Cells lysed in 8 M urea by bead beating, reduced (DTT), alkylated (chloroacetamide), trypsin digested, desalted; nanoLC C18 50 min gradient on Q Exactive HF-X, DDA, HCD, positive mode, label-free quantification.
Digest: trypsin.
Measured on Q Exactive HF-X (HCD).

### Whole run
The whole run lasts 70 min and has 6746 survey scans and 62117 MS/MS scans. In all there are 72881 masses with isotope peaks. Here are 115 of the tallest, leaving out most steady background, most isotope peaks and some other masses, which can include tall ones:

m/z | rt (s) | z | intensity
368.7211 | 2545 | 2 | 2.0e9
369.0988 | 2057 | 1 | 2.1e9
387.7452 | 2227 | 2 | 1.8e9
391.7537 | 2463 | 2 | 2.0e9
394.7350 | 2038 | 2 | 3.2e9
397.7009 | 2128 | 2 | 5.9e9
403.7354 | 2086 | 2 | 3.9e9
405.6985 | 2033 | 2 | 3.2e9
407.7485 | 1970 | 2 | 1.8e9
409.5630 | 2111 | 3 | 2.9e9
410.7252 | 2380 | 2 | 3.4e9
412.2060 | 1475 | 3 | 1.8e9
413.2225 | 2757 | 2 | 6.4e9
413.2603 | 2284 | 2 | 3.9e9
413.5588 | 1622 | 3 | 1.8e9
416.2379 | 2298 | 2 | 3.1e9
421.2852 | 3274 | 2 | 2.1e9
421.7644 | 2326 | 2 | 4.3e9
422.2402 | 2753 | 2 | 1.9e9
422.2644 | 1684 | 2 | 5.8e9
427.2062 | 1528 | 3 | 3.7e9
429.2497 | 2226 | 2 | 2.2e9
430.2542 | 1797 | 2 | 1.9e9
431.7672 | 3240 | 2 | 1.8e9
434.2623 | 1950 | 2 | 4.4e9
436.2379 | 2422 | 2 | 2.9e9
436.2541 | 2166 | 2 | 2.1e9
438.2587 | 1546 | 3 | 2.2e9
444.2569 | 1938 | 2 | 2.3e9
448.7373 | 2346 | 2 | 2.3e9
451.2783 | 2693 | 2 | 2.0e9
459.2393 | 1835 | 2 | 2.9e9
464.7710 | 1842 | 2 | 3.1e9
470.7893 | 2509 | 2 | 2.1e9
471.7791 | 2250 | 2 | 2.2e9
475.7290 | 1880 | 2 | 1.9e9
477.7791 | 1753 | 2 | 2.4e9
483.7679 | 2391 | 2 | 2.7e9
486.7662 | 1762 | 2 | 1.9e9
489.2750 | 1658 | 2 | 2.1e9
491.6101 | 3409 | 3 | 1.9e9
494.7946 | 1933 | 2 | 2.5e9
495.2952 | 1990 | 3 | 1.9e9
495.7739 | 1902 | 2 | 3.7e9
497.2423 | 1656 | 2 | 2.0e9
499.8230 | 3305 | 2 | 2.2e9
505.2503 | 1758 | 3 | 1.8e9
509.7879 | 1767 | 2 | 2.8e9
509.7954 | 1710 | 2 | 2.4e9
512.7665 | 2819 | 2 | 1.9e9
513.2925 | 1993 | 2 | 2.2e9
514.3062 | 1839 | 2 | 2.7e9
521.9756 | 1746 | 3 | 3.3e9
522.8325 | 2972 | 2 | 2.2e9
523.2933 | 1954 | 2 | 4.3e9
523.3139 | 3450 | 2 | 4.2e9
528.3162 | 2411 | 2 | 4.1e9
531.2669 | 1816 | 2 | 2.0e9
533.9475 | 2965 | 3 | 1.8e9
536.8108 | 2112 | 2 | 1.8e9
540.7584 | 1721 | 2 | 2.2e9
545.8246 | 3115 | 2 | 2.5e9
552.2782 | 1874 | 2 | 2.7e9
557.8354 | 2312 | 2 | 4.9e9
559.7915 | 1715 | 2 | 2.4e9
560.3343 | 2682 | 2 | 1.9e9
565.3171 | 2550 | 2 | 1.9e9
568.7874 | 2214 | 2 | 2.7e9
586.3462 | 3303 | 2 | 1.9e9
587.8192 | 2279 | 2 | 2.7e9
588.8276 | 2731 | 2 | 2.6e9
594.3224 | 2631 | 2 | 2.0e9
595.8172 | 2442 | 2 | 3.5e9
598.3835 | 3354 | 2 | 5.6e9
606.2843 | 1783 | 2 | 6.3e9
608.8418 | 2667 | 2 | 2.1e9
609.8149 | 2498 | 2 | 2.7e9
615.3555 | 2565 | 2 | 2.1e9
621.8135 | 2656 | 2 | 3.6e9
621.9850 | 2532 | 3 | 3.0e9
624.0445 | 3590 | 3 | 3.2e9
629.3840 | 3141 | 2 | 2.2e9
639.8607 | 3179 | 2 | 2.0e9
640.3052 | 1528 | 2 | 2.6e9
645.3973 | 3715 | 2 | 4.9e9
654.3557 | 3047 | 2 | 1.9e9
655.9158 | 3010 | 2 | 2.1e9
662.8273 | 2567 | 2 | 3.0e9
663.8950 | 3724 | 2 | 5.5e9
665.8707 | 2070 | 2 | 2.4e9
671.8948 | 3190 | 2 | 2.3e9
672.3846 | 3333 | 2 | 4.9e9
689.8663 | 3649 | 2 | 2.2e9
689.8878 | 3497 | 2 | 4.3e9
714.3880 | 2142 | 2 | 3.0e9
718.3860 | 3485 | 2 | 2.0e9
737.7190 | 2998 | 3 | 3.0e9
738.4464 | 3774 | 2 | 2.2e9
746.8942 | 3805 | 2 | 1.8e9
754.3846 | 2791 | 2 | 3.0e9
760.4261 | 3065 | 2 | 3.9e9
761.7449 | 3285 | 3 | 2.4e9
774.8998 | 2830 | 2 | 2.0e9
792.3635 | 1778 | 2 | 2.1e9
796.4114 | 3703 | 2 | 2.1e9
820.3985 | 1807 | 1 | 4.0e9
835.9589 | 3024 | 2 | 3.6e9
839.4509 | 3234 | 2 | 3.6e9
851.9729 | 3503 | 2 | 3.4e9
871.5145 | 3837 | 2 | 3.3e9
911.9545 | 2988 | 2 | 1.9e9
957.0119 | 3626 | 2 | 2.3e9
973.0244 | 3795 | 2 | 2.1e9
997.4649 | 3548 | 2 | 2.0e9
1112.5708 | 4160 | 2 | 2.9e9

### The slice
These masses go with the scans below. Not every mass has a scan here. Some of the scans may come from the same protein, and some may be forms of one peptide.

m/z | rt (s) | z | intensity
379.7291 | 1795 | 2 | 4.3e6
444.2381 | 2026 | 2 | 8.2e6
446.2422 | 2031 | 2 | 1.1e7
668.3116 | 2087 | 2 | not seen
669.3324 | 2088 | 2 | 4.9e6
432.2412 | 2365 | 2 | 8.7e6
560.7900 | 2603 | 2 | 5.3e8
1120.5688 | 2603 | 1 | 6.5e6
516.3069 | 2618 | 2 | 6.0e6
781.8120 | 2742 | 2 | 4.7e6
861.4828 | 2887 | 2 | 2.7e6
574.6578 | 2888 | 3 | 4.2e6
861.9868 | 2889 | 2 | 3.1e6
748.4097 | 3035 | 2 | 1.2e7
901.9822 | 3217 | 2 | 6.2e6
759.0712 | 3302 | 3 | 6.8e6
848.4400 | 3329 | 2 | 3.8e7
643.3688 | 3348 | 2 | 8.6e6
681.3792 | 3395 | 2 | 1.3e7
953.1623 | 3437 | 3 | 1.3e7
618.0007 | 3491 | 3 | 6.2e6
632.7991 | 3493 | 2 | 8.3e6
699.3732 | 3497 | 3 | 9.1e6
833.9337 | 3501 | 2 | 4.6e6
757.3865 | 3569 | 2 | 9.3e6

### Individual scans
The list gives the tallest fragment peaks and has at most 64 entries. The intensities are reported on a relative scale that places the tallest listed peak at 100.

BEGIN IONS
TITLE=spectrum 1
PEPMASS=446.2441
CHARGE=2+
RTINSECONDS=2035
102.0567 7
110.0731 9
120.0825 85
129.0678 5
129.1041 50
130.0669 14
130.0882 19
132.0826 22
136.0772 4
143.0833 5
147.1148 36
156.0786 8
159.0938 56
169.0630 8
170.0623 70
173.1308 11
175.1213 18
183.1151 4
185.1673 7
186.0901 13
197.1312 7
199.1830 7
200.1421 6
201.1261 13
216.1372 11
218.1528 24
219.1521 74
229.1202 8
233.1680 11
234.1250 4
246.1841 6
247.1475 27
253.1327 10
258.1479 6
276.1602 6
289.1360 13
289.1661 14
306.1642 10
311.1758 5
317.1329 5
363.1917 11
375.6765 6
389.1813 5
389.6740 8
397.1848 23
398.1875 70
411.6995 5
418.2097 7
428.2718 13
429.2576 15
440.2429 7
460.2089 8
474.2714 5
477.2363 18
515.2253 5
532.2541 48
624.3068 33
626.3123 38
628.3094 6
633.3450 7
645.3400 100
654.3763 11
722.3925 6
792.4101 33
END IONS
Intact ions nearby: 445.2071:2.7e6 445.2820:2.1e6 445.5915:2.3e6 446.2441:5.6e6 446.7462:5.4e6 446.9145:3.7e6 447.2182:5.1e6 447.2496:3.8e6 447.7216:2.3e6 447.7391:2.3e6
Best match: VFLNENR (confidence 99%)
Source protein: Helicase SNF2 (CKN69_09400, A0A7Z8CYR9)
Annotation: 645.34 y5, 120.08 Imm-F, 219.15 a2, 532.25 y4, 792.41 y6, 247.15 b2, 175.12 y1, 289.17 y2, 102.06 Imm-E, 418.21 y3, 628.31 y5-NH3, 515.23 y4-NH3

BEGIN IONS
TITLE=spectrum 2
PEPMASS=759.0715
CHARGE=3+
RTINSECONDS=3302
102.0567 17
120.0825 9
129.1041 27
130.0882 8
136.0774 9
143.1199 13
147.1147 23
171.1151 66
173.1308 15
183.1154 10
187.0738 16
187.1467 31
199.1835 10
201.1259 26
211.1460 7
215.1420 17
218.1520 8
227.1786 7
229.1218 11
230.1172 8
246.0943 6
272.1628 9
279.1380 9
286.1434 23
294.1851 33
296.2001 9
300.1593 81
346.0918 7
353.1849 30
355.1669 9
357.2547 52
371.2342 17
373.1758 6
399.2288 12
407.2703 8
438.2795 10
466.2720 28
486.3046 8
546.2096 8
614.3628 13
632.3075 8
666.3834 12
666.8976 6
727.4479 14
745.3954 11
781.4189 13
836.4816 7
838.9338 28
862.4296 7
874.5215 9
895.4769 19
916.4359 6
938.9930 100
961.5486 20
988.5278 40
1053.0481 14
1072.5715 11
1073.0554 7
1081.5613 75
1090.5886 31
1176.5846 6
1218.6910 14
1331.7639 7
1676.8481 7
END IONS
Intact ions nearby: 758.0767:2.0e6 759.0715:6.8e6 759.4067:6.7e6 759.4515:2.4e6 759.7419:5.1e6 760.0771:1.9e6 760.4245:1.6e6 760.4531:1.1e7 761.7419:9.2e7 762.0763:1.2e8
Best match: IGEVSIDDDLKESFIQEPLK (confidence 99%)
Source protein: Helicase SNF2 (CKN69_09400, A0A7Z8CYR9)
Annotation: 938.99 y16(2+), 300.16 b3, 1081.56 y19(2+), 171.12 b2, 357.25 y3, 988.53 y17(2+), 1090.59 y9, 838.93 y14(2+), 129.10 y1-H2O, 201.13 internal-SI, 147.11 y1, 286.14 internal-GEV, 961.55 y8, 895.48 y15(2+), 371.23 a4, 102.06 Imm-E, 187.07 internal-GE, 173.13 internal-SI-CO, 1218.69 y10, 1053.05 y18(2+), 727.45 y6, 781.42 y13(2+), 143.12 a2, 614.36 y5, 399.23 b4, 229.12 internal-EV, 1072.57 y9-H2O, 183.12 internal-SI-H2O, 355.17 internal-QEP, 874.52 y7, 272.16 a3, 120.08 Imm-F, 130.09 y1-NH3, 1676.85 y14, 1073.06 y19-NH3(2+), 346.09 internal-DDD, 1331.76 y11, 211.15 internal-PL, 373.18 internal-GEVS

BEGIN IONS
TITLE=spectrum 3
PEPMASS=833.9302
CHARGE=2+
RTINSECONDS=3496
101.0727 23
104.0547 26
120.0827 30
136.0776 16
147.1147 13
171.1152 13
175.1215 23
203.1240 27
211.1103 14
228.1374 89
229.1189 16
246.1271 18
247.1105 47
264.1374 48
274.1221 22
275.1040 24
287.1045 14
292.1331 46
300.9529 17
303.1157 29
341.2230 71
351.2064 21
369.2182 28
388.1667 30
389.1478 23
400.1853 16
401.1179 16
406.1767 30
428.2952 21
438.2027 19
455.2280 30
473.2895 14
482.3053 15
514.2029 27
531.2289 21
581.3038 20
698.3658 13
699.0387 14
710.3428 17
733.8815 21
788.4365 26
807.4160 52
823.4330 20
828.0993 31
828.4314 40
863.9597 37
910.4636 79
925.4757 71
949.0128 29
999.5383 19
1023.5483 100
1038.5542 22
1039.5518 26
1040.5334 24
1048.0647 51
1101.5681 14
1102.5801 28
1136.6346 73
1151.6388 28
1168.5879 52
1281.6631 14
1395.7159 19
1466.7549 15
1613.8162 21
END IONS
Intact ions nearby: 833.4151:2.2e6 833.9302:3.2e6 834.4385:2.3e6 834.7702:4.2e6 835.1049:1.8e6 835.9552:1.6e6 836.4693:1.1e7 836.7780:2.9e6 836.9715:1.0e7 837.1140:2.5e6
Best match: LDNGMILSLETEGFK (confidence 99%)
Source protein: Helicase SNF2 (CKN69_09400, A0A7Z8CYR9)
Annotation: 1023.55 y9, 910.46 y8, 1136.63 y10, 120.08 Imm-F, 303.12 internal-NGM, 514.20 b5-NH3, 104.05 Imm-M, 351.21 y3, 531.23 b5, 823.43 y7, 581.30 y5, 710.34 y6, 229.12 b2, 400.19 b4, 211.11 b2-H2O, 287.10 internal-DNG, 147.11 y1

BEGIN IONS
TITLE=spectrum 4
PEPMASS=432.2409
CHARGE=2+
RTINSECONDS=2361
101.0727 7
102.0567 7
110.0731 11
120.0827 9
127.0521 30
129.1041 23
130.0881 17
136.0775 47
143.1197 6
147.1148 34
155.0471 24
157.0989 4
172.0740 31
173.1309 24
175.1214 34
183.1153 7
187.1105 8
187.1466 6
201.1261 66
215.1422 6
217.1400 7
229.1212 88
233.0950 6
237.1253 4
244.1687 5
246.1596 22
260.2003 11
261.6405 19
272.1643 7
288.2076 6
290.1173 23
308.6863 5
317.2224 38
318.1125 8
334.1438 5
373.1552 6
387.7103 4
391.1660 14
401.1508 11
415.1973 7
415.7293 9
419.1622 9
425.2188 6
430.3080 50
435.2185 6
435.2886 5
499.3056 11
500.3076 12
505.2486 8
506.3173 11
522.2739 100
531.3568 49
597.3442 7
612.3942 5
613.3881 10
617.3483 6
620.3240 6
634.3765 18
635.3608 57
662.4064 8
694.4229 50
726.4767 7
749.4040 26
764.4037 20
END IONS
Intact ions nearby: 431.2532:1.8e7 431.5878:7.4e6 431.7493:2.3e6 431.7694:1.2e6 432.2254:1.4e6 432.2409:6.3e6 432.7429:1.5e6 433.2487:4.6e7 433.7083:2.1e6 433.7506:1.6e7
Best match: VELPSYR (confidence 99%)
Source protein: Helicase SNF2 (CKN69_09400, A0A7Z8CYR9)
Annotation: 522.27 y4, 229.12 b2, 201.13 a2, 635.36 y5, 136.08 Imm-Y, 175.12 y1, 764.40 y6, 261.64 y4(2+), 505.25 y4-NH3, 102.06 Imm-E, 617.35 y5-H2O, 425.22 y3

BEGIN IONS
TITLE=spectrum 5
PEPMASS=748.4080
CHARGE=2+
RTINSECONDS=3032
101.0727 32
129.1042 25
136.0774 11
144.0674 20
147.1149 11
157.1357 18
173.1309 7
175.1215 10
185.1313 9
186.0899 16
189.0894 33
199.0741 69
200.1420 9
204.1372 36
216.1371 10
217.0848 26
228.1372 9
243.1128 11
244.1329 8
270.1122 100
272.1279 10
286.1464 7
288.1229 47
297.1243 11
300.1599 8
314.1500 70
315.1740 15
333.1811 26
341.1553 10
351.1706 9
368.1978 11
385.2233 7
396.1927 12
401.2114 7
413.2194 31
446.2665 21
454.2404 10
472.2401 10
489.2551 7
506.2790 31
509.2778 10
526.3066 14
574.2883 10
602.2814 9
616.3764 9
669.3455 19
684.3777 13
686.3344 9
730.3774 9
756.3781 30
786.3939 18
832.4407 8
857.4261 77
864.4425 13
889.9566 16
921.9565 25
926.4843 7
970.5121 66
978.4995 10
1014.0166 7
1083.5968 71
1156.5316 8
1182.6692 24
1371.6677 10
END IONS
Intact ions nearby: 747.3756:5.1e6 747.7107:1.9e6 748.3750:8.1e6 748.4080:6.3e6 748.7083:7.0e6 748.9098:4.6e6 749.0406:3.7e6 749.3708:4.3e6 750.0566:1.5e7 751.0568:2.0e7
Best match: ANQVLITSYPSFR (confidence 99%)
Source protein: Helicase SNF2 (CKN69_09400, A0A7Z8CYR9)
Annotation: 857.43 y7, 1083.60 y9, 314.15 b3, 970.51 y8, 101.07 Imm-Q, 413.22 b4, 506.28 y4, 756.38 y6, 1182.67 y10, 669.35 y5, 186.09 b2, 526.31 b5, 396.19 b4-NH3, 297.12 b3-NH3, 136.08 Imm-Y, 175.12 y1, 509.28 b5-NH3, 385.22 a4, 489.26 y4-NH3

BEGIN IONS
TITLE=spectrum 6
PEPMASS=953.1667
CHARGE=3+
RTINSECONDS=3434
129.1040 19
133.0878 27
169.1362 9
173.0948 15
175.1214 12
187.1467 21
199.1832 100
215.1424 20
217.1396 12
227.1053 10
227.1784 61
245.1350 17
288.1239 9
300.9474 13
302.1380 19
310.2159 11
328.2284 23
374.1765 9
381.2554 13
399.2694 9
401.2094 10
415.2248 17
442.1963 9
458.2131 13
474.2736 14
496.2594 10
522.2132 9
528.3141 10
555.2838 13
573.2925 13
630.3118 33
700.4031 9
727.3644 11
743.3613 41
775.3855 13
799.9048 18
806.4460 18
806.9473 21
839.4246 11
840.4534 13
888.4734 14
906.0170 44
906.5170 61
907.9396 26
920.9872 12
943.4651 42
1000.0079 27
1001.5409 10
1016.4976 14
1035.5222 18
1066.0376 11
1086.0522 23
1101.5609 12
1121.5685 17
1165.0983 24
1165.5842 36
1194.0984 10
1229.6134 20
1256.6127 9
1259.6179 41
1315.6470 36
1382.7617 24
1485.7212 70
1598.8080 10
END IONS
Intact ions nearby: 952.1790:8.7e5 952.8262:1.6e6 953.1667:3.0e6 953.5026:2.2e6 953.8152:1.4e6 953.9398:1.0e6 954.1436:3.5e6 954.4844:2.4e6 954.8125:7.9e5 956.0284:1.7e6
Best match: IITAESATAIASELPEPGHELTESFSR selected as M+1 (confidence 99%)
Source protein: Helicase SNF2 (CKN69_09400, A0A7Z8CYR9)
Annotation: 199.18 a2, 1485.72 y13, 227.18 b2, 943.47 y17(2+), 1259.62 y11, 743.36 y13(2+), 1315.65 y25(2+), 630.31 y11(2+), 1000.01 y18(2+), 907.94 y16(2+), 1165.10 y22(2+), 1086.05 y20(2+), 328.23 b3, 187.15 internal-IT-CO, 1229.61 y23(2+), 215.14 internal-IT, 302.14 internal-TAE, 1035.52 y19(2+), 799.90 y14(2+), 1121.57 y21(2+), 415.22 internal-ITAE, 173.09 internal-TA, 381.26 b4-H2O, 840.45 b9-H2O, 175.12 y1, 310.22 b3-H2O, 839.42 y7, 1598.81 y14, 496.26 y4, 227.11 internal-PE, 528.31 b5, 401.21 internal-IASE, 288.12 internal-AES, 1256.61 y24-NH3(2+), 399.27 b4

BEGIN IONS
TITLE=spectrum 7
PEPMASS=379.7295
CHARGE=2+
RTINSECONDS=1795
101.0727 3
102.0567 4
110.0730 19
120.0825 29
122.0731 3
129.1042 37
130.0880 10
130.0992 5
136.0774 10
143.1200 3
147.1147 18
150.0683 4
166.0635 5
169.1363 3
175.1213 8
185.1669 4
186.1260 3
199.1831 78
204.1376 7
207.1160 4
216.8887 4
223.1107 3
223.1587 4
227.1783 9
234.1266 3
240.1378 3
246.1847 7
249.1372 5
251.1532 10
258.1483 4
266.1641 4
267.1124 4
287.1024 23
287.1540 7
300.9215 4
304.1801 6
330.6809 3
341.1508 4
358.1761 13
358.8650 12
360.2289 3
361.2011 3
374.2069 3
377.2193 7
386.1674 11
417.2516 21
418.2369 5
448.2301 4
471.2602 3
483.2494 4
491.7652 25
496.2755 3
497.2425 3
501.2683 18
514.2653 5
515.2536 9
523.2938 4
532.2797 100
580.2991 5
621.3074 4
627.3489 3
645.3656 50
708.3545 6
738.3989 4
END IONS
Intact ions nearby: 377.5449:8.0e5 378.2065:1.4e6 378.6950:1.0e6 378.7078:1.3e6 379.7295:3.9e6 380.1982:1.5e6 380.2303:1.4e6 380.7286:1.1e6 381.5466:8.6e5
Best match: LIQEAGK (confidence 45%) or other (confidence 55%)
Source protein: Helicase SNF2 (CKN69_09400, A0A7Z8CYR9), if the peptide is right
Annotation: 532.28 y5, 199.18 a2, 645.37 y6, 129.10 y1-H2O, 147.11 y1, 130.09 y1-NH3, 227.18 b2, 515.25 y5-NH3, 204.14 y2, 514.27 y5-H2O, 258.15 y3-NH3, 102.06 Imm-E, 101.07 Imm-Q, 186.13 y2-H2O, 627.35 y6-H2O

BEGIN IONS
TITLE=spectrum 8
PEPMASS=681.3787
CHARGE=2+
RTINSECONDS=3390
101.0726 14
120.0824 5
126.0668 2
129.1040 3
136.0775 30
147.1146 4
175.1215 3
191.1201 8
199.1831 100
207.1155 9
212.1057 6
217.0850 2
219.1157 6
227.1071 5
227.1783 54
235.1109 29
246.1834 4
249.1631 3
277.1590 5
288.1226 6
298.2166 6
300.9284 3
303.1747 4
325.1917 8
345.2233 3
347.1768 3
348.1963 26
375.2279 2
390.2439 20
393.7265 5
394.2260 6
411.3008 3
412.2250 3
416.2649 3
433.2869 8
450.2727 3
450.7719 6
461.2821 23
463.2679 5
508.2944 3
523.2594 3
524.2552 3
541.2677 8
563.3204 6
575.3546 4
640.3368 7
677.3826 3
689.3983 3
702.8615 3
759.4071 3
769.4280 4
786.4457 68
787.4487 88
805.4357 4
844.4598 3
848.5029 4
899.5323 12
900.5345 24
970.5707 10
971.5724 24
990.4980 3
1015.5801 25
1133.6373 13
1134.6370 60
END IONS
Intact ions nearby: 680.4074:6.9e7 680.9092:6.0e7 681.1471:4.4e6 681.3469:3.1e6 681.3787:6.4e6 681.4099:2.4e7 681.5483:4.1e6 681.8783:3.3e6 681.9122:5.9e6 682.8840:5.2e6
Best match: AFQPLQNFLQR (confidence 90%)
Source protein: Helicase SNF2 (CKN69_09400, A0A7Z8CYR9)
Annotation: 1015.58 y8, 101.07 Imm-Q, 191.12 a2, 219.12 b2, 120.08 Imm-F, 303.17 y2, 805.44 y6, 416.26 y3, 508.29 y8(2+), 677.38 y5, 347.18 b3, 175.12 y1

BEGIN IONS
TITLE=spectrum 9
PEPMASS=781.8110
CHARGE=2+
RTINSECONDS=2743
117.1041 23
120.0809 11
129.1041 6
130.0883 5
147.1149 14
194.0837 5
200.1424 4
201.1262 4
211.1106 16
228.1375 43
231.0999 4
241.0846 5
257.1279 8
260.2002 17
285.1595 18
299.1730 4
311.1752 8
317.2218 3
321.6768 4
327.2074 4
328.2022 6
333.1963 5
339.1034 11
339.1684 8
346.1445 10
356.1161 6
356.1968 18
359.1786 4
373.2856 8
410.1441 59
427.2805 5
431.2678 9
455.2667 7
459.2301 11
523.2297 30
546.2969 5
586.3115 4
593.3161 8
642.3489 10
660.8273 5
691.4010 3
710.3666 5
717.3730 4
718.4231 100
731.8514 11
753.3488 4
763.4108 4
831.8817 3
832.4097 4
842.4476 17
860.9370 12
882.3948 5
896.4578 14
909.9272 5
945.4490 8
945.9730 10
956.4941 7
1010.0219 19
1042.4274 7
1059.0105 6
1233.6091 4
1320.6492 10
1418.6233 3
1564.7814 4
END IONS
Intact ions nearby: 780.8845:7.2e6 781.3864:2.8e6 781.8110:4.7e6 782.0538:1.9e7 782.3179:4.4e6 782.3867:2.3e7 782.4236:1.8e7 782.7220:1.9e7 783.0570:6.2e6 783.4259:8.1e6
Best match: EEDFC[+57.0215]EC[+57.0215]PYWK (confidence 90%)
Source protein: Helicase SNF2 (CKN69_09400, A0A7Z8CYR9)
Annotation: 147.11 y1, 120.08 Imm-F, 593.32 y4, 1042.43 y7, 129.10 y1-H2O, 356.12 b3-H2O, 882.39 y6, 130.09 y1-NH3, 333.20 y2, 241.08 b2-H2O, 753.35 y5, 231.10 a2

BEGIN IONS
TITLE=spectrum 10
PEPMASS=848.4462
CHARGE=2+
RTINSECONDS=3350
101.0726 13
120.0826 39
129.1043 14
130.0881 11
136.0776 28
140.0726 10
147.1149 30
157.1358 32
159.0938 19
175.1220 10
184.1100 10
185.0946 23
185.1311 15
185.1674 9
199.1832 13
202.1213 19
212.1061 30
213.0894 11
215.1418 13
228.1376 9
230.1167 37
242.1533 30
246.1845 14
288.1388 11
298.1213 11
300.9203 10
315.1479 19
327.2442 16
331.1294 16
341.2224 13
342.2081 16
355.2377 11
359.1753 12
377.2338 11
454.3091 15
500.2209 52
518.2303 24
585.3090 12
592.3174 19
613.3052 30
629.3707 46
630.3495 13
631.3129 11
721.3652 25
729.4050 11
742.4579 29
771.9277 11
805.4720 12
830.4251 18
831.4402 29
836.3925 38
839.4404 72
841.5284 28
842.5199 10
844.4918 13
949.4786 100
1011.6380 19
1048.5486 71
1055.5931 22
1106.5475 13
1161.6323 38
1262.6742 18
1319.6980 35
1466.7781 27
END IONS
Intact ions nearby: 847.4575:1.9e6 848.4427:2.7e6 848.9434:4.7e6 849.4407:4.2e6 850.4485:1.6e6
Best match: QTFGTLVLDESQMVK (confidence 99%)
Source protein: Helicase SNF2 (CKN69_09400, A0A7Z8CYR9)
Annotation: 949.48 y8, 839.44 p-H2O(2+), 1048.55 y9, 120.08 Imm-F, 836.39 y7, 1161.63 y10, 230.12 b2, 1319.70 y12, 147.11 y1, 212.11 b2-H2O, 1466.78 y13, 721.37 y6, 518.23 b5-NH3, 592.32 y5, 202.12 a2, 1262.67 y11, 246.18 y2, 129.10 y1-H2O, 101.07 a1, 215.14 internal-TL, 359.18 b3-H2O, 729.41 b7-H2O, 213.09 b2-NH3, 130.09 y1-NH3, 631.31 b6-NH3

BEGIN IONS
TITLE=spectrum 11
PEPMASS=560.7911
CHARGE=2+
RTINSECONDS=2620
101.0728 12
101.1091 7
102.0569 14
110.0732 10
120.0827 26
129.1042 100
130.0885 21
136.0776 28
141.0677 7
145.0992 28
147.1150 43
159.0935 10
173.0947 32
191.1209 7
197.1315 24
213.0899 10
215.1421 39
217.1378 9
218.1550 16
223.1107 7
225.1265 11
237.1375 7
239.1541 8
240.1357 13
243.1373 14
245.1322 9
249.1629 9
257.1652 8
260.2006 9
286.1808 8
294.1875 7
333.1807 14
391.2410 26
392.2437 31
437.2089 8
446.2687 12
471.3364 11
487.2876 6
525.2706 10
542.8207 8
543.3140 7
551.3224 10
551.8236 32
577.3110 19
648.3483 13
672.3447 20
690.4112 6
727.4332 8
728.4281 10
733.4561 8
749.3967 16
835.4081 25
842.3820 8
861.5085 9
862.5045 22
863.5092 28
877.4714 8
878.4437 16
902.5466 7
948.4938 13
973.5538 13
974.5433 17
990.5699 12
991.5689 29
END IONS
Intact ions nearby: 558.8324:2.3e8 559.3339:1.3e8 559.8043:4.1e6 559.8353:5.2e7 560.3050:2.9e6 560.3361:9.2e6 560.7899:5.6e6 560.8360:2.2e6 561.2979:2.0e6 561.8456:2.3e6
Best match: ELETAMLDAK (confidence 90%)
Source protein: Foldase protein PrsA (prsA, A0A2R7ZZU4)
Annotation: 129.10 y1-H2O, 147.12 y1, 215.14 a2, 130.09 y1-NH3, 577.31 y5, 749.40 y7, 218.16 y2, 878.44 y8, 102.06 a1, 243.14 b2, 333.18 y3, 648.35 y6, 446.27 y4, 225.13 b2-H2O, 101.11 Imm-K
Likely co-fragmented peptide: TAIYFSYQK [z=2] - 173.09 b2, 286.18 b3, 525.27 y4, 672.34 y5, 835.41 y6, 948.49 y7

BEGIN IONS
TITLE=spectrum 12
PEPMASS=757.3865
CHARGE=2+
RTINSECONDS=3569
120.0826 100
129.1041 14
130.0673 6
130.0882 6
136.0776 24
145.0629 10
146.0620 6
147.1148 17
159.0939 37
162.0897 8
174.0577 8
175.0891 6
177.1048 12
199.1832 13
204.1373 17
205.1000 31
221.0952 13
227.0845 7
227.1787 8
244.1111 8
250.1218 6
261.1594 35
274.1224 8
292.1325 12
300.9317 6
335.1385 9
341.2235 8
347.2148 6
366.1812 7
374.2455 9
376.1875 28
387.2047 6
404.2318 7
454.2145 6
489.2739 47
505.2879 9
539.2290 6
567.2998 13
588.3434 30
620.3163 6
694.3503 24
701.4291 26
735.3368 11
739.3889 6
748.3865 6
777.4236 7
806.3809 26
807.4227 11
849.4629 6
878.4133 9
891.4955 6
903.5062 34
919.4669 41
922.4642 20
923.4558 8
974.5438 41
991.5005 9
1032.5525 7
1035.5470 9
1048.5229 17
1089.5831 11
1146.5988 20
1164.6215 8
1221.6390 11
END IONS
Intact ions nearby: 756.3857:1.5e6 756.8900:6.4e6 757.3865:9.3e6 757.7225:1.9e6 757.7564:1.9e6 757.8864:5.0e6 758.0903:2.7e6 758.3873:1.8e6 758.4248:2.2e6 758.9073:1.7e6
Best match: YGFGGILADDMGLGK (confidence 90%)
Source protein: Helicase SNF2 (CKN69_09400, A0A7Z8CYR9)
Annotation: 120.08 Imm-F, 919.47 y9, 806.38 y8, 136.08 Imm-Y, 1146.60 y12, 204.14 y2, 147.11 y1, 129.10 y1-H2O, 221.10 b2, 1089.58 y11, 374.25 y4, 505.29 y5, 341.22 internal-GGIL, 1032.55 y10, 620.32 y6, 130.09 y1-NH3
Likely co-fragmented peptide: KGTGQGSDFLGWIDLPTAYDK [z=3] - 694.35 y6, 878.41 b9, 922.46 y8, 991.50 b10, 1035.55 y9, 1048.52 b11, 1221.64 y10

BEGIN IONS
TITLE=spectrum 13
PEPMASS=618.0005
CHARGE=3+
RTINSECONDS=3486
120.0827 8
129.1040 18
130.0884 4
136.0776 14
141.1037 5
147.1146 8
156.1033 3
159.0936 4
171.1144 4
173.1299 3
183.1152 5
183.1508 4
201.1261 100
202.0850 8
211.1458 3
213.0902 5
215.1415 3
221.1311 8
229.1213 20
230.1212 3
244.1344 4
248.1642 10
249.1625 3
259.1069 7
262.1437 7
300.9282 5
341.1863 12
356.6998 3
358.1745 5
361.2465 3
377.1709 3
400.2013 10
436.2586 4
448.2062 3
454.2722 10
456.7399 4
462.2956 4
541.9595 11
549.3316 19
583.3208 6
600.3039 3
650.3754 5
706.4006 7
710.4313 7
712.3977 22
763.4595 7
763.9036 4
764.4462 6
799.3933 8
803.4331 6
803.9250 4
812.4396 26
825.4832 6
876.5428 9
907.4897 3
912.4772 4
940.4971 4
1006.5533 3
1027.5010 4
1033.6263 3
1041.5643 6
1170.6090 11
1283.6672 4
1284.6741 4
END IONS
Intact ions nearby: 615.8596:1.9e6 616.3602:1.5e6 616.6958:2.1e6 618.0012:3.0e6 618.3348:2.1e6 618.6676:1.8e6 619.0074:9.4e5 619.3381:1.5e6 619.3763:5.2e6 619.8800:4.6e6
Best match: DLPDKIETDLYSTLTK (confidence 99%)
Source protein: Helicase SNF2 (CKN69_09400, A0A7Z8CYR9)
Annotation: 201.13 a2, 812.44 y14(2+), 712.40 y6, 229.12 b2, 549.33 y5, 129.10 y1-H2O, 136.08 Imm-Y, 341.19 internal-PDK, 541.96 y14(3+), 1170.61 y10, 454.27 internal-LPDK, 248.16 y2, 147.11 y1, 706.40 y12(2+), 803.43 y14-H2O(2+), 1041.56 y9, 825.48 y7, 213.09 internal-PD, 130.09 y1-NH3, 912.48 b8, 244.13 internal-DK, 1027.50 b9, 940.50 y8, 1284.67 y11+i, 803.93 y14-NH3(2+), 1283.67 y11, 462.30 y4, 763.90 y13(2+), 456.74 b8(2+), 183.15 internal-LP-CO, 211.15 internal-LP, 215.14 internal-TL, 361.25 y3, 356.70 y6(2+)

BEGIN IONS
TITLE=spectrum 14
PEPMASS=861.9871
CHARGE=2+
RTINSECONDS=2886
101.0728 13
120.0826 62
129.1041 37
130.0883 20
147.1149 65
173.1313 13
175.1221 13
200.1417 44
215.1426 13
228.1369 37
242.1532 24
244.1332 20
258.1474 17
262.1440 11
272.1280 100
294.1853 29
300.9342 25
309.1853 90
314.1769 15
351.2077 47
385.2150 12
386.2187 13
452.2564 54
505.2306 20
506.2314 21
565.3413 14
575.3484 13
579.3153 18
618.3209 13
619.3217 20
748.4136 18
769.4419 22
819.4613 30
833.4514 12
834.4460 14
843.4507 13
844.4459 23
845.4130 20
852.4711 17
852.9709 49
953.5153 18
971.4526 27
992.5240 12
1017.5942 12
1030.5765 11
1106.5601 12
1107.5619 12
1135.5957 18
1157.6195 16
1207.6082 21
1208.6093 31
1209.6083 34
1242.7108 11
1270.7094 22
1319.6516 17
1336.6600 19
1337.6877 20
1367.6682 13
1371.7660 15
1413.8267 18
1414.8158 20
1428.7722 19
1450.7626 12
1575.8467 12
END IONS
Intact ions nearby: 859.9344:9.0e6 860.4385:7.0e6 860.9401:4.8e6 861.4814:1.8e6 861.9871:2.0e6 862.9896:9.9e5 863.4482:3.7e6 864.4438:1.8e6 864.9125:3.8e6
Best match: NLNASLRPYQITGFK selected as M+1 (confidence 98%)
Source protein: Helicase SNF2 (CKN69_09400, A0A7Z8CYR9)
Annotation: 147.11 y1, 120.08 Imm-F, 452.26 y4, 852.97 p-NH3(2+), 351.21 y3, 200.14 a2, 228.14 b2, 129.10 y1-H2O, 294.19 y2, 1270.71 b11, 769.44 b7, 130.09 y1-NH3, 1428.77 b13, 953.52 y8, 579.32 b10(2+), 852.47 p-H2O(2+), 1157.62 b10, 1371.77 b12, 565.34 y5, 101.07 Imm-Q, 1575.85 b14, 1242.71 a11

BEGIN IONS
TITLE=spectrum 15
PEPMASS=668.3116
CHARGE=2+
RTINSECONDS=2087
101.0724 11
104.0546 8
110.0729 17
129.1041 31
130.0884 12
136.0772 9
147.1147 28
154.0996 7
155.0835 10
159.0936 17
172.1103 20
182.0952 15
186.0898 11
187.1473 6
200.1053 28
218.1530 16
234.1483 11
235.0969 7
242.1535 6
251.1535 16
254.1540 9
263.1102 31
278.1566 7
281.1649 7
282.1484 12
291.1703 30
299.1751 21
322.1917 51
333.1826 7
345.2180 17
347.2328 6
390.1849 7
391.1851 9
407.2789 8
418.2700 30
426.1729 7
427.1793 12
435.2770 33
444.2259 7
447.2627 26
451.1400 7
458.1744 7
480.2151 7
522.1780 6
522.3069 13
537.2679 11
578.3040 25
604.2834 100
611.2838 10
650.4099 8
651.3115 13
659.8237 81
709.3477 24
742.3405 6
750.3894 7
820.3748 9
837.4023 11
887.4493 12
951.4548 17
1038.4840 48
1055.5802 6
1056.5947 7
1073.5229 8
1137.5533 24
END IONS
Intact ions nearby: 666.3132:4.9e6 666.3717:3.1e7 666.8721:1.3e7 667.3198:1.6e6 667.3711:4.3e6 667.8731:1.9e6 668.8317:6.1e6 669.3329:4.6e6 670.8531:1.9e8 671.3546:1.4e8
Best match: [-17.0265]-QAVSNQM[+15.9949]MGVGSK (confidence 85%) or other (confidence 15%)
Source protein: Helicase SNF2 (CKN69_09400, A0A7Z8CYR9)
Annotation: 604.28 y12-NH3(2+), 1038.48 b11-CH4SO, 129.10 y1-H2O, 291.17 y3, 147.11 y1, 447.26 y5, 578.30 y6, 130.09 y1-NH3, 282.15 b3, 101.07 Imm-Q, 234.15 y2, 155.08 a2, 611.28 b6, 254.15 a3, 104.05 Imm-M
Likely co-fragmented peptide: MMWHQNYPTK [z=2] - 345.22 y3, 750.39 y6, 887.45 y7, 1073.52 y8

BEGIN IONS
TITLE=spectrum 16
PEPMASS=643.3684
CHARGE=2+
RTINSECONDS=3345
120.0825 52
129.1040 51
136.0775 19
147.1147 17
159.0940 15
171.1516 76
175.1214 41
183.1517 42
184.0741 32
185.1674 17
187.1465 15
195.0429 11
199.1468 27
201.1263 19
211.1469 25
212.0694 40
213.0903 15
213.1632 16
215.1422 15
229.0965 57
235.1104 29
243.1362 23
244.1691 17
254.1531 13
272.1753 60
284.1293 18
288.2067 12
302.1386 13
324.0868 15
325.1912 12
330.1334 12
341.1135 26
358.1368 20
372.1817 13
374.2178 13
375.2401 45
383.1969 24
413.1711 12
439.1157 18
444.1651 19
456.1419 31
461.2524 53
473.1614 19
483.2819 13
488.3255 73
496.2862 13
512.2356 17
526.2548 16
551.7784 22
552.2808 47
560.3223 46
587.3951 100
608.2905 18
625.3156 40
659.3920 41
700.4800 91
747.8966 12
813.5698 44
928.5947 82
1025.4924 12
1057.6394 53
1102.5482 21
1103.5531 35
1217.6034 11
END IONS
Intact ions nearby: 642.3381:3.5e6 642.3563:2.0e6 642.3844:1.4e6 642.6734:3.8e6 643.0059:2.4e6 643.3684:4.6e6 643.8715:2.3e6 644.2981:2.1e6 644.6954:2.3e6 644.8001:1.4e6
Best match: NNEDLLVLSIR (confidence 99%)
Source protein: Helicase SNF2 (CKN69_09400, A0A7Z8CYR9)
Annotation: 587.40 y5, 700.48 y6, 928.59 y8, 488.33 y4, 229.10 b2, 1057.64 y9, 375.24 y3, 813.57 y7, 175.12 y1, 212.07 b2-NH3, 456.14 b4-NH3, 341.11 b3-NH3, 358.14 b3, 288.21 y2

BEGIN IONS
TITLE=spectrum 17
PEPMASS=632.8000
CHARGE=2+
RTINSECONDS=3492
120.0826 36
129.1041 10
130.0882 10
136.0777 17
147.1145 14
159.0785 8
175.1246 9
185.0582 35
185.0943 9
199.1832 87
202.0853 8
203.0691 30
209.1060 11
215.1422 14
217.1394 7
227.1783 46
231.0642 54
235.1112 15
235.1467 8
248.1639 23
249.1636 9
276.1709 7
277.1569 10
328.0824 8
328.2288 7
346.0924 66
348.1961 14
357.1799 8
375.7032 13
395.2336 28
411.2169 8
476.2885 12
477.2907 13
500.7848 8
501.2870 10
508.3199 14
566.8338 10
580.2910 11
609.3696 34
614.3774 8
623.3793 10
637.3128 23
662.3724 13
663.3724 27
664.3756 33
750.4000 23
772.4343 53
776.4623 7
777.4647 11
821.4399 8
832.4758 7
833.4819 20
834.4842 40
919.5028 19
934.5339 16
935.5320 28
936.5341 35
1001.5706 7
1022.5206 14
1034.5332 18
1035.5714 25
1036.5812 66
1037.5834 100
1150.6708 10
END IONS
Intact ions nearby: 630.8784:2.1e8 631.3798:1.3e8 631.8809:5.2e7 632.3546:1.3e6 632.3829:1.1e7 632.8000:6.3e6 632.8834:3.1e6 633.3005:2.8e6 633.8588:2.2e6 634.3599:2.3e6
Best match: DDDFYTLFTK (confidence 99%)
Source protein: Helicase SNF2 (CKN69_09400, A0A7Z8CYR9)
Annotation: 346.09 b3, 231.06 b2, 772.43 y6, 120.08 Imm-F, 609.37 y5, 203.07 a2, 395.23 y3, 248.16 y2, 919.50 y7, 1034.53 y8, 136.08 Imm-Y, 147.11 y1, 508.32 y4, 129.10 y1-H2O, 130.09 y1-NH3, 328.08 b3-H2O

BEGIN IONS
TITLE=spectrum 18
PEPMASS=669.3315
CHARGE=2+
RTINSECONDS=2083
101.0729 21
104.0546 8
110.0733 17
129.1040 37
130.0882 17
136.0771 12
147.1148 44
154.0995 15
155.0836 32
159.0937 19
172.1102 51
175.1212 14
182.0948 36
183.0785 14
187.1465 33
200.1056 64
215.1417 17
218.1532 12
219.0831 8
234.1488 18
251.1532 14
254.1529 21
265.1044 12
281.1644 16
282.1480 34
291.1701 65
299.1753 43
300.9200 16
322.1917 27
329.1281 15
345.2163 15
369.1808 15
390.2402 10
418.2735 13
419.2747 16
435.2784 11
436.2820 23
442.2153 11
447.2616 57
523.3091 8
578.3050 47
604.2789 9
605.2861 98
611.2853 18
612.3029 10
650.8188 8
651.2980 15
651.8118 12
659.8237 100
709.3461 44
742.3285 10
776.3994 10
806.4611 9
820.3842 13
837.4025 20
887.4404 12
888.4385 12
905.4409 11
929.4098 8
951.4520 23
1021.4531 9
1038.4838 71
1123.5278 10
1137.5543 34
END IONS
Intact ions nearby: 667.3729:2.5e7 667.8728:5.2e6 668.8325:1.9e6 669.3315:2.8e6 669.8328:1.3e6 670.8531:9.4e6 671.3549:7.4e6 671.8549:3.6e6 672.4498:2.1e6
Best match: QAVSNQMMGVGSK selected as M+1 (confidence 99%)
Source protein: Helicase SNF2 (CKN69_09400, A0A7Z8CYR9)
Annotation: 659.82 p-H2O(2+), 1038.48 y10, 291.17 y3, 200.11 b2, 447.26 y5, 172.11 a2, 578.31 y6, 709.35 y7, 147.11 y1, 299.18 b3, 129.10 y1-H2O, 182.09 b2-H2O, 1137.55 y11, 282.15 b3-NH3, 951.45 y9, 101.07 a1, 837.40 y8, 611.29 b6-NH3, 234.15 y2, 130.09 y1-NH3, 281.16 b3-H2O, 369.18 b4-NH3, 183.08 b2-NH3, 820.38 y8-NH3, 742.33 b7-NH3, 390.24 y4, 1021.45 y10-NH3, 929.41 b9-H2O, 104.05 Imm-M

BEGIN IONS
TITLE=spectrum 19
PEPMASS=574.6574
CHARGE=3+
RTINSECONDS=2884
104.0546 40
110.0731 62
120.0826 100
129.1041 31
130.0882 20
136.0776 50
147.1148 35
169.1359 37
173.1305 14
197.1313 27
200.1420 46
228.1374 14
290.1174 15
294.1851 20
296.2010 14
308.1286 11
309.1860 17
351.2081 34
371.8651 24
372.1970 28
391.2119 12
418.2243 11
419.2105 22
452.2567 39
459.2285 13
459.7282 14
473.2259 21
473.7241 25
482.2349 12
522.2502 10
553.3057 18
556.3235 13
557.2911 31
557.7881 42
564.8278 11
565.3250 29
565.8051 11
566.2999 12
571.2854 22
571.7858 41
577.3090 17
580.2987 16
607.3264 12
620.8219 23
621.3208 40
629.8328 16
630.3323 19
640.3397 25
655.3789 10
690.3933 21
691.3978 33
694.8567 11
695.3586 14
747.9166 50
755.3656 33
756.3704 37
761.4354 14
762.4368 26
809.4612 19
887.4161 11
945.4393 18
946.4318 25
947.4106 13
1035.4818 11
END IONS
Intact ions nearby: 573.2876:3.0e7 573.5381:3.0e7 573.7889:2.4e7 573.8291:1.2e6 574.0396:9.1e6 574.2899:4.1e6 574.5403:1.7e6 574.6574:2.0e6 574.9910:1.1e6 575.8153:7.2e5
Best match: NLNASLRPYQITGFK (confidence 99%)
Source protein: Helicase SNF2 (CKN69_09400, A0A7Z8CYR9)
Annotation: 120.08 Imm-F, 136.08 Imm-Y, 747.92 y13(2+), 200.14 a2, 452.26 y4, 147.11 y1, 351.21 y3, 129.10 y1-H2O, 294.19 y2, 130.09 y1-NH3, 228.14 b2, 655.38 y11(2+)

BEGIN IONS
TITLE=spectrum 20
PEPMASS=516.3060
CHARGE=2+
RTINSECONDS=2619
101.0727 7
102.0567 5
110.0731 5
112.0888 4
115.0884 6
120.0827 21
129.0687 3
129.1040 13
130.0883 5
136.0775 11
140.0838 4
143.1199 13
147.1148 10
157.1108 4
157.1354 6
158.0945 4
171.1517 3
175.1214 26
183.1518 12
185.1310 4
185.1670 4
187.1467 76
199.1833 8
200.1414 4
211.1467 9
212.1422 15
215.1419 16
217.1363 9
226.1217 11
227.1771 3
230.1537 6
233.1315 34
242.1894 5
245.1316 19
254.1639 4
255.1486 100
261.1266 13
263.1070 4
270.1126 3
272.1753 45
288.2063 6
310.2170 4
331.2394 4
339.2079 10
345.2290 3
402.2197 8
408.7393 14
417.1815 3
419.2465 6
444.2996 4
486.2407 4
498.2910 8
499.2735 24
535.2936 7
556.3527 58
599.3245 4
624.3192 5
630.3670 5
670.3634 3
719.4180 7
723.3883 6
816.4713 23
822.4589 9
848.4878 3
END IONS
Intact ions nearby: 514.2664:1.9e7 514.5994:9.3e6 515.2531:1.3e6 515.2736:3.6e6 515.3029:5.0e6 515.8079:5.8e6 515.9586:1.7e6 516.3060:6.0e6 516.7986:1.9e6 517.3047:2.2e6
Best match: TLPYPQIAK selected as M+1 (confidence 99%)
Source protein: Helicase SNF2 (CKN69_09400, A0A7Z8CYR9)
Annotation: 187.15 a2, 556.35 y5, 816.47 y7, 215.14 b2, 408.74 y7(2+), 129.10 y1-H2O, 136.08 Imm-Y, 147.11 y1, 339.21 internal-PQI, 719.42 y6, 101.07 Imm-Q, 230.15 y4(2+), 130.09 y1-NH3, 200.14 y2-H2O, 486.24 internal-PYPQ, 331.24 y3, 599.32 internal-PYPQI, 670.36 internal-PYPQIA

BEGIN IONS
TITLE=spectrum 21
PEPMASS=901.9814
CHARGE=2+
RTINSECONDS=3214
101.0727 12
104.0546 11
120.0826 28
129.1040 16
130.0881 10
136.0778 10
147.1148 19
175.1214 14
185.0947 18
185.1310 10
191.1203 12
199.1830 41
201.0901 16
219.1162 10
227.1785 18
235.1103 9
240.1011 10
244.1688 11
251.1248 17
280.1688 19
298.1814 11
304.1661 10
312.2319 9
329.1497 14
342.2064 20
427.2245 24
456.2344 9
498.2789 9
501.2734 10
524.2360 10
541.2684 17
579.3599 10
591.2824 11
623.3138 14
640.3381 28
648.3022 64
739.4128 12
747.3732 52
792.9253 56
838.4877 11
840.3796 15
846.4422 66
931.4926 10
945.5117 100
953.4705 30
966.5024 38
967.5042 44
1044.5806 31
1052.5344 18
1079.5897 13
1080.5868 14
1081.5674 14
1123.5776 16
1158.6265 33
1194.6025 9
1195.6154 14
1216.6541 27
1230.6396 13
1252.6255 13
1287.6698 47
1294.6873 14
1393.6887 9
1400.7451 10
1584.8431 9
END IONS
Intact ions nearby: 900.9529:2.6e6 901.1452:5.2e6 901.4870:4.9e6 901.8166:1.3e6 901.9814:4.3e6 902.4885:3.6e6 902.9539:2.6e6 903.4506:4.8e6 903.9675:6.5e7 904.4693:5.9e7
Best match: FAPSIENVVVVGSAEER (confidence 99%)
Source protein: Helicase SNF2 (CKN69_09400, A0A7Z8CYR9)
Annotation: 945.51 y9, 846.44 y8, 648.30 y6, 792.93 y15(2+), 747.37 y7, 1287.67 y12, 1158.63 y11, 1044.58 y10, 120.08 Imm-F, 640.34 internal-PSIENV, 427.22 internal-PSIE, 280.17 internal-PSI-H2O, 185.09 internal-PS, 541.27 internal-PSIEN, 201.09 internal-AE, 175.12 y1, 191.12 a2, 591.28 y5, 298.18 internal-PSI, 304.17 y2, 219.12 b2, 1400.75 y13, 498.28 b5-H2O, 1584.84 y15
Likely co-fragmented peptide: LIDVTNNHSSLVAEQLGNTDATFIK [z=3] - 147.11 y1, 227.18 b2, 342.21 b3, 579.36 y5, 966.50 y9, 1079.59 y10

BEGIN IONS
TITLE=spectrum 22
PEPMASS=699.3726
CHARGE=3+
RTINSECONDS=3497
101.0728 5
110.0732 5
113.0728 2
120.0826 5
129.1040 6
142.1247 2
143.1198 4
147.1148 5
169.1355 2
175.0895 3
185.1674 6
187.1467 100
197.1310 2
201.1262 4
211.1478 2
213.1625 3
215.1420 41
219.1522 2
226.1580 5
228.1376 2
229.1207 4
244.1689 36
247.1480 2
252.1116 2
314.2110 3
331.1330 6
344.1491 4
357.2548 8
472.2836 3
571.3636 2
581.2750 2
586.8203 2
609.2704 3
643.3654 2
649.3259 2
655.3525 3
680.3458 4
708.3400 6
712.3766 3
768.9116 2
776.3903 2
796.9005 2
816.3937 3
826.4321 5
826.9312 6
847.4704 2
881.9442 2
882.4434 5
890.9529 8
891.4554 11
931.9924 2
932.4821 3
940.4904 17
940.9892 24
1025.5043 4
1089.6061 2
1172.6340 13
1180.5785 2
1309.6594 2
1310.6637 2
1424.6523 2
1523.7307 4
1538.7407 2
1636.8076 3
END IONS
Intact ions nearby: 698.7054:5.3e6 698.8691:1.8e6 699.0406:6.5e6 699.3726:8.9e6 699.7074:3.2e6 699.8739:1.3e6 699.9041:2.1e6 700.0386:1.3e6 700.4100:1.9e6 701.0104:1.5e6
Best match: TLVEDLNHPDLFEVDLPK selected as M+2 (confidence 99%)
Source protein: Helicase SNF2 (CKN69_09400, A0A7Z8CYR9)
Annotation: 187.15 a2, 215.14 b2, 244.17 y2, 940.99 y16(2+)+i, 940.49 y16(2+), 1172.63 y10, 891.46 y15(2+)+i, 890.95 y15(2+), 357.25 y3, 826.93 y14(2+)+i, 185.17 internal-LV-CO, 129.10 y1-H2O, 226.16 y2-H2O, 826.43 y14(2+), 147.11 y1, 882.44 y15-NH3(2+), 120.08 Imm-F, 110.07 Imm-H, 201.13 internal-VE-CO, 344.15 internal-VED, 229.12 internal-VE, 655.35 y11(2+), 472.28 y4, 712.38 y12(2+), 314.21 b3, 213.16 internal-LV, 768.91 y13(2+), 197.13 b2-H2O, 847.47 y7, 881.94 y15-H2O(2+), 211.15 internal-LP, 228.14 internal-LN, 586.82 y10(2+), 252.11 internal-NH

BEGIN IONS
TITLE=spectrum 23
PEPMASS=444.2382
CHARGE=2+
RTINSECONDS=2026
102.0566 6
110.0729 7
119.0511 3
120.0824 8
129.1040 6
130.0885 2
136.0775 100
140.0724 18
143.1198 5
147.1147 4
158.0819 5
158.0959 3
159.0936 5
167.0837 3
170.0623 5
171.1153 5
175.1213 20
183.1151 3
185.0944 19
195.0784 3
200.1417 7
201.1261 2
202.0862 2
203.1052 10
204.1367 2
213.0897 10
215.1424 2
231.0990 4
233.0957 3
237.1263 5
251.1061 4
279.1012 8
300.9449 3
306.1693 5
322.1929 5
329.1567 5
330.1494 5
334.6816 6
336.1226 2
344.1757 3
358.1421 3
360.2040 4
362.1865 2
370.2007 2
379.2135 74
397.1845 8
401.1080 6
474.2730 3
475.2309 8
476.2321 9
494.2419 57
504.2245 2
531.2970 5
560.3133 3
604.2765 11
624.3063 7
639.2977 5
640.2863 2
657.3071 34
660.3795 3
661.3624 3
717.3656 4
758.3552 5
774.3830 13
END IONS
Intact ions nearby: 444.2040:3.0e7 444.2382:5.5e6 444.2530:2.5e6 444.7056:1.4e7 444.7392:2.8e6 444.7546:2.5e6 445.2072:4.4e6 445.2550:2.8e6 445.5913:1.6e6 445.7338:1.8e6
Best match: LGLEDANR (confidence 90%)
Source protein: Helicase SNF2 (CKN69_09400, A0A7Z8CYR9)
Annotation: 175.12 y1, 774.38 y7, 604.28 y5, 475.23 y4, 102.06 Imm-E, 143.12 a2, 171.12 b2, 717.37 y6, 360.20 y3, 158.10 y1-NH3

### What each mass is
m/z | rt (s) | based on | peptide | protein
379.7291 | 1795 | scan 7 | LIQEAGK (only a guess) | Helicase SNF2 (A0A7Z8CYR9), if the peptide is right
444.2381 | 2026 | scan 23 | LGLEDANR | Helicase SNF2 (A0A7Z8CYR9)
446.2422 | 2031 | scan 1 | VFLNENR | Helicase SNF2 (A0A7Z8CYR9)
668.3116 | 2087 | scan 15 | [-17.0265]-QAVSNQM[+15.9949]MGVGSK | Helicase SNF2 (A0A7Z8CYR9)
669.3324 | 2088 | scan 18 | QAVSNQMMGVGSK selected as M+1 | Helicase SNF2 (A0A7Z8CYR9)
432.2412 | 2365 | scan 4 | VELPSYR | Helicase SNF2 (A0A7Z8CYR9)
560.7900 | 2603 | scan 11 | ELETAMLDAK | prsA
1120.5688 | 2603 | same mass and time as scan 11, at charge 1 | ELETAMLDAK | prsA
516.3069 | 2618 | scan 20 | TLPYPQIAK selected as M+1 | Helicase SNF2 (A0A7Z8CYR9)
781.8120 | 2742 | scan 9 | EEDFC[+57.0215]EC[+57.0215]PYWK | Helicase SNF2 (A0A7Z8CYR9)
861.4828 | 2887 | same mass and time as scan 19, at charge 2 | NLNASLRPYQITGFK | Helicase SNF2 (A0A7Z8CYR9)
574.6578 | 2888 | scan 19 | NLNASLRPYQITGFK | Helicase SNF2 (A0A7Z8CYR9)
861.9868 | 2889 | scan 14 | NLNASLRPYQITGFK selected as M+1 | Helicase SNF2 (A0A7Z8CYR9)
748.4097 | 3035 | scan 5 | ANQVLITSYPSFR | Helicase SNF2 (A0A7Z8CYR9)
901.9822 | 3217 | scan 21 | FAPSIENVVVVGSAEER | Helicase SNF2 (A0A7Z8CYR9)
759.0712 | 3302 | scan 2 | IGEVSIDDDLKESFIQEPLK | Helicase SNF2 (A0A7Z8CYR9)
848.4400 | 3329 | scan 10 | QTFGTLVLDESQMVK | Helicase SNF2 (A0A7Z8CYR9)
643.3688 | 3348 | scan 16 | NNEDLLVLSIR | Helicase SNF2 (A0A7Z8CYR9)
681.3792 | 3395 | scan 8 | AFQPLQNFLQR | Helicase SNF2 (A0A7Z8CYR9)
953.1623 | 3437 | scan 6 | IITAESATAIASELPEPGHELTESFSR selected as M+1 | Helicase SNF2 (A0A7Z8CYR9)
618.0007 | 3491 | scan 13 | DLPDKIETDLYSTLTK | Helicase SNF2 (A0A7Z8CYR9)
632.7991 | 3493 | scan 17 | DDDFYTLFTK | Helicase SNF2 (A0A7Z8CYR9)
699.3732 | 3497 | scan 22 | TLVEDLNHPDLFEVDLPK selected as M+2 | Helicase SNF2 (A0A7Z8CYR9)
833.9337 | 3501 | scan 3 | LDNGMILSLETEGFK | Helicase SNF2 (A0A7Z8CYR9)
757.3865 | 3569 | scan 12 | YGFGGILADDMGLGK | Helicase SNF2 (A0A7Z8CYR9)

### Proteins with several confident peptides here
- Scans 1, 2, 3, 4, 5, 6, 8, 9, 10, 12, 13, 14, 15, 16, 17, 18, 19, 20, 21, 22 and 23: 19 peptides of Helicase SNF2 (CKN69_09400, A0A7Z8CYR9). These scans cover residues 54-64, 87-120, 150-160, 214-226, 324-334, 361-380, 454-463, 533-547, 567-573, 581-588, 597-629, 637-651, 691-707, 716-728, 737-751, 804-812 and 829-844 of its 1077 residues. Scan 7 may belong here too.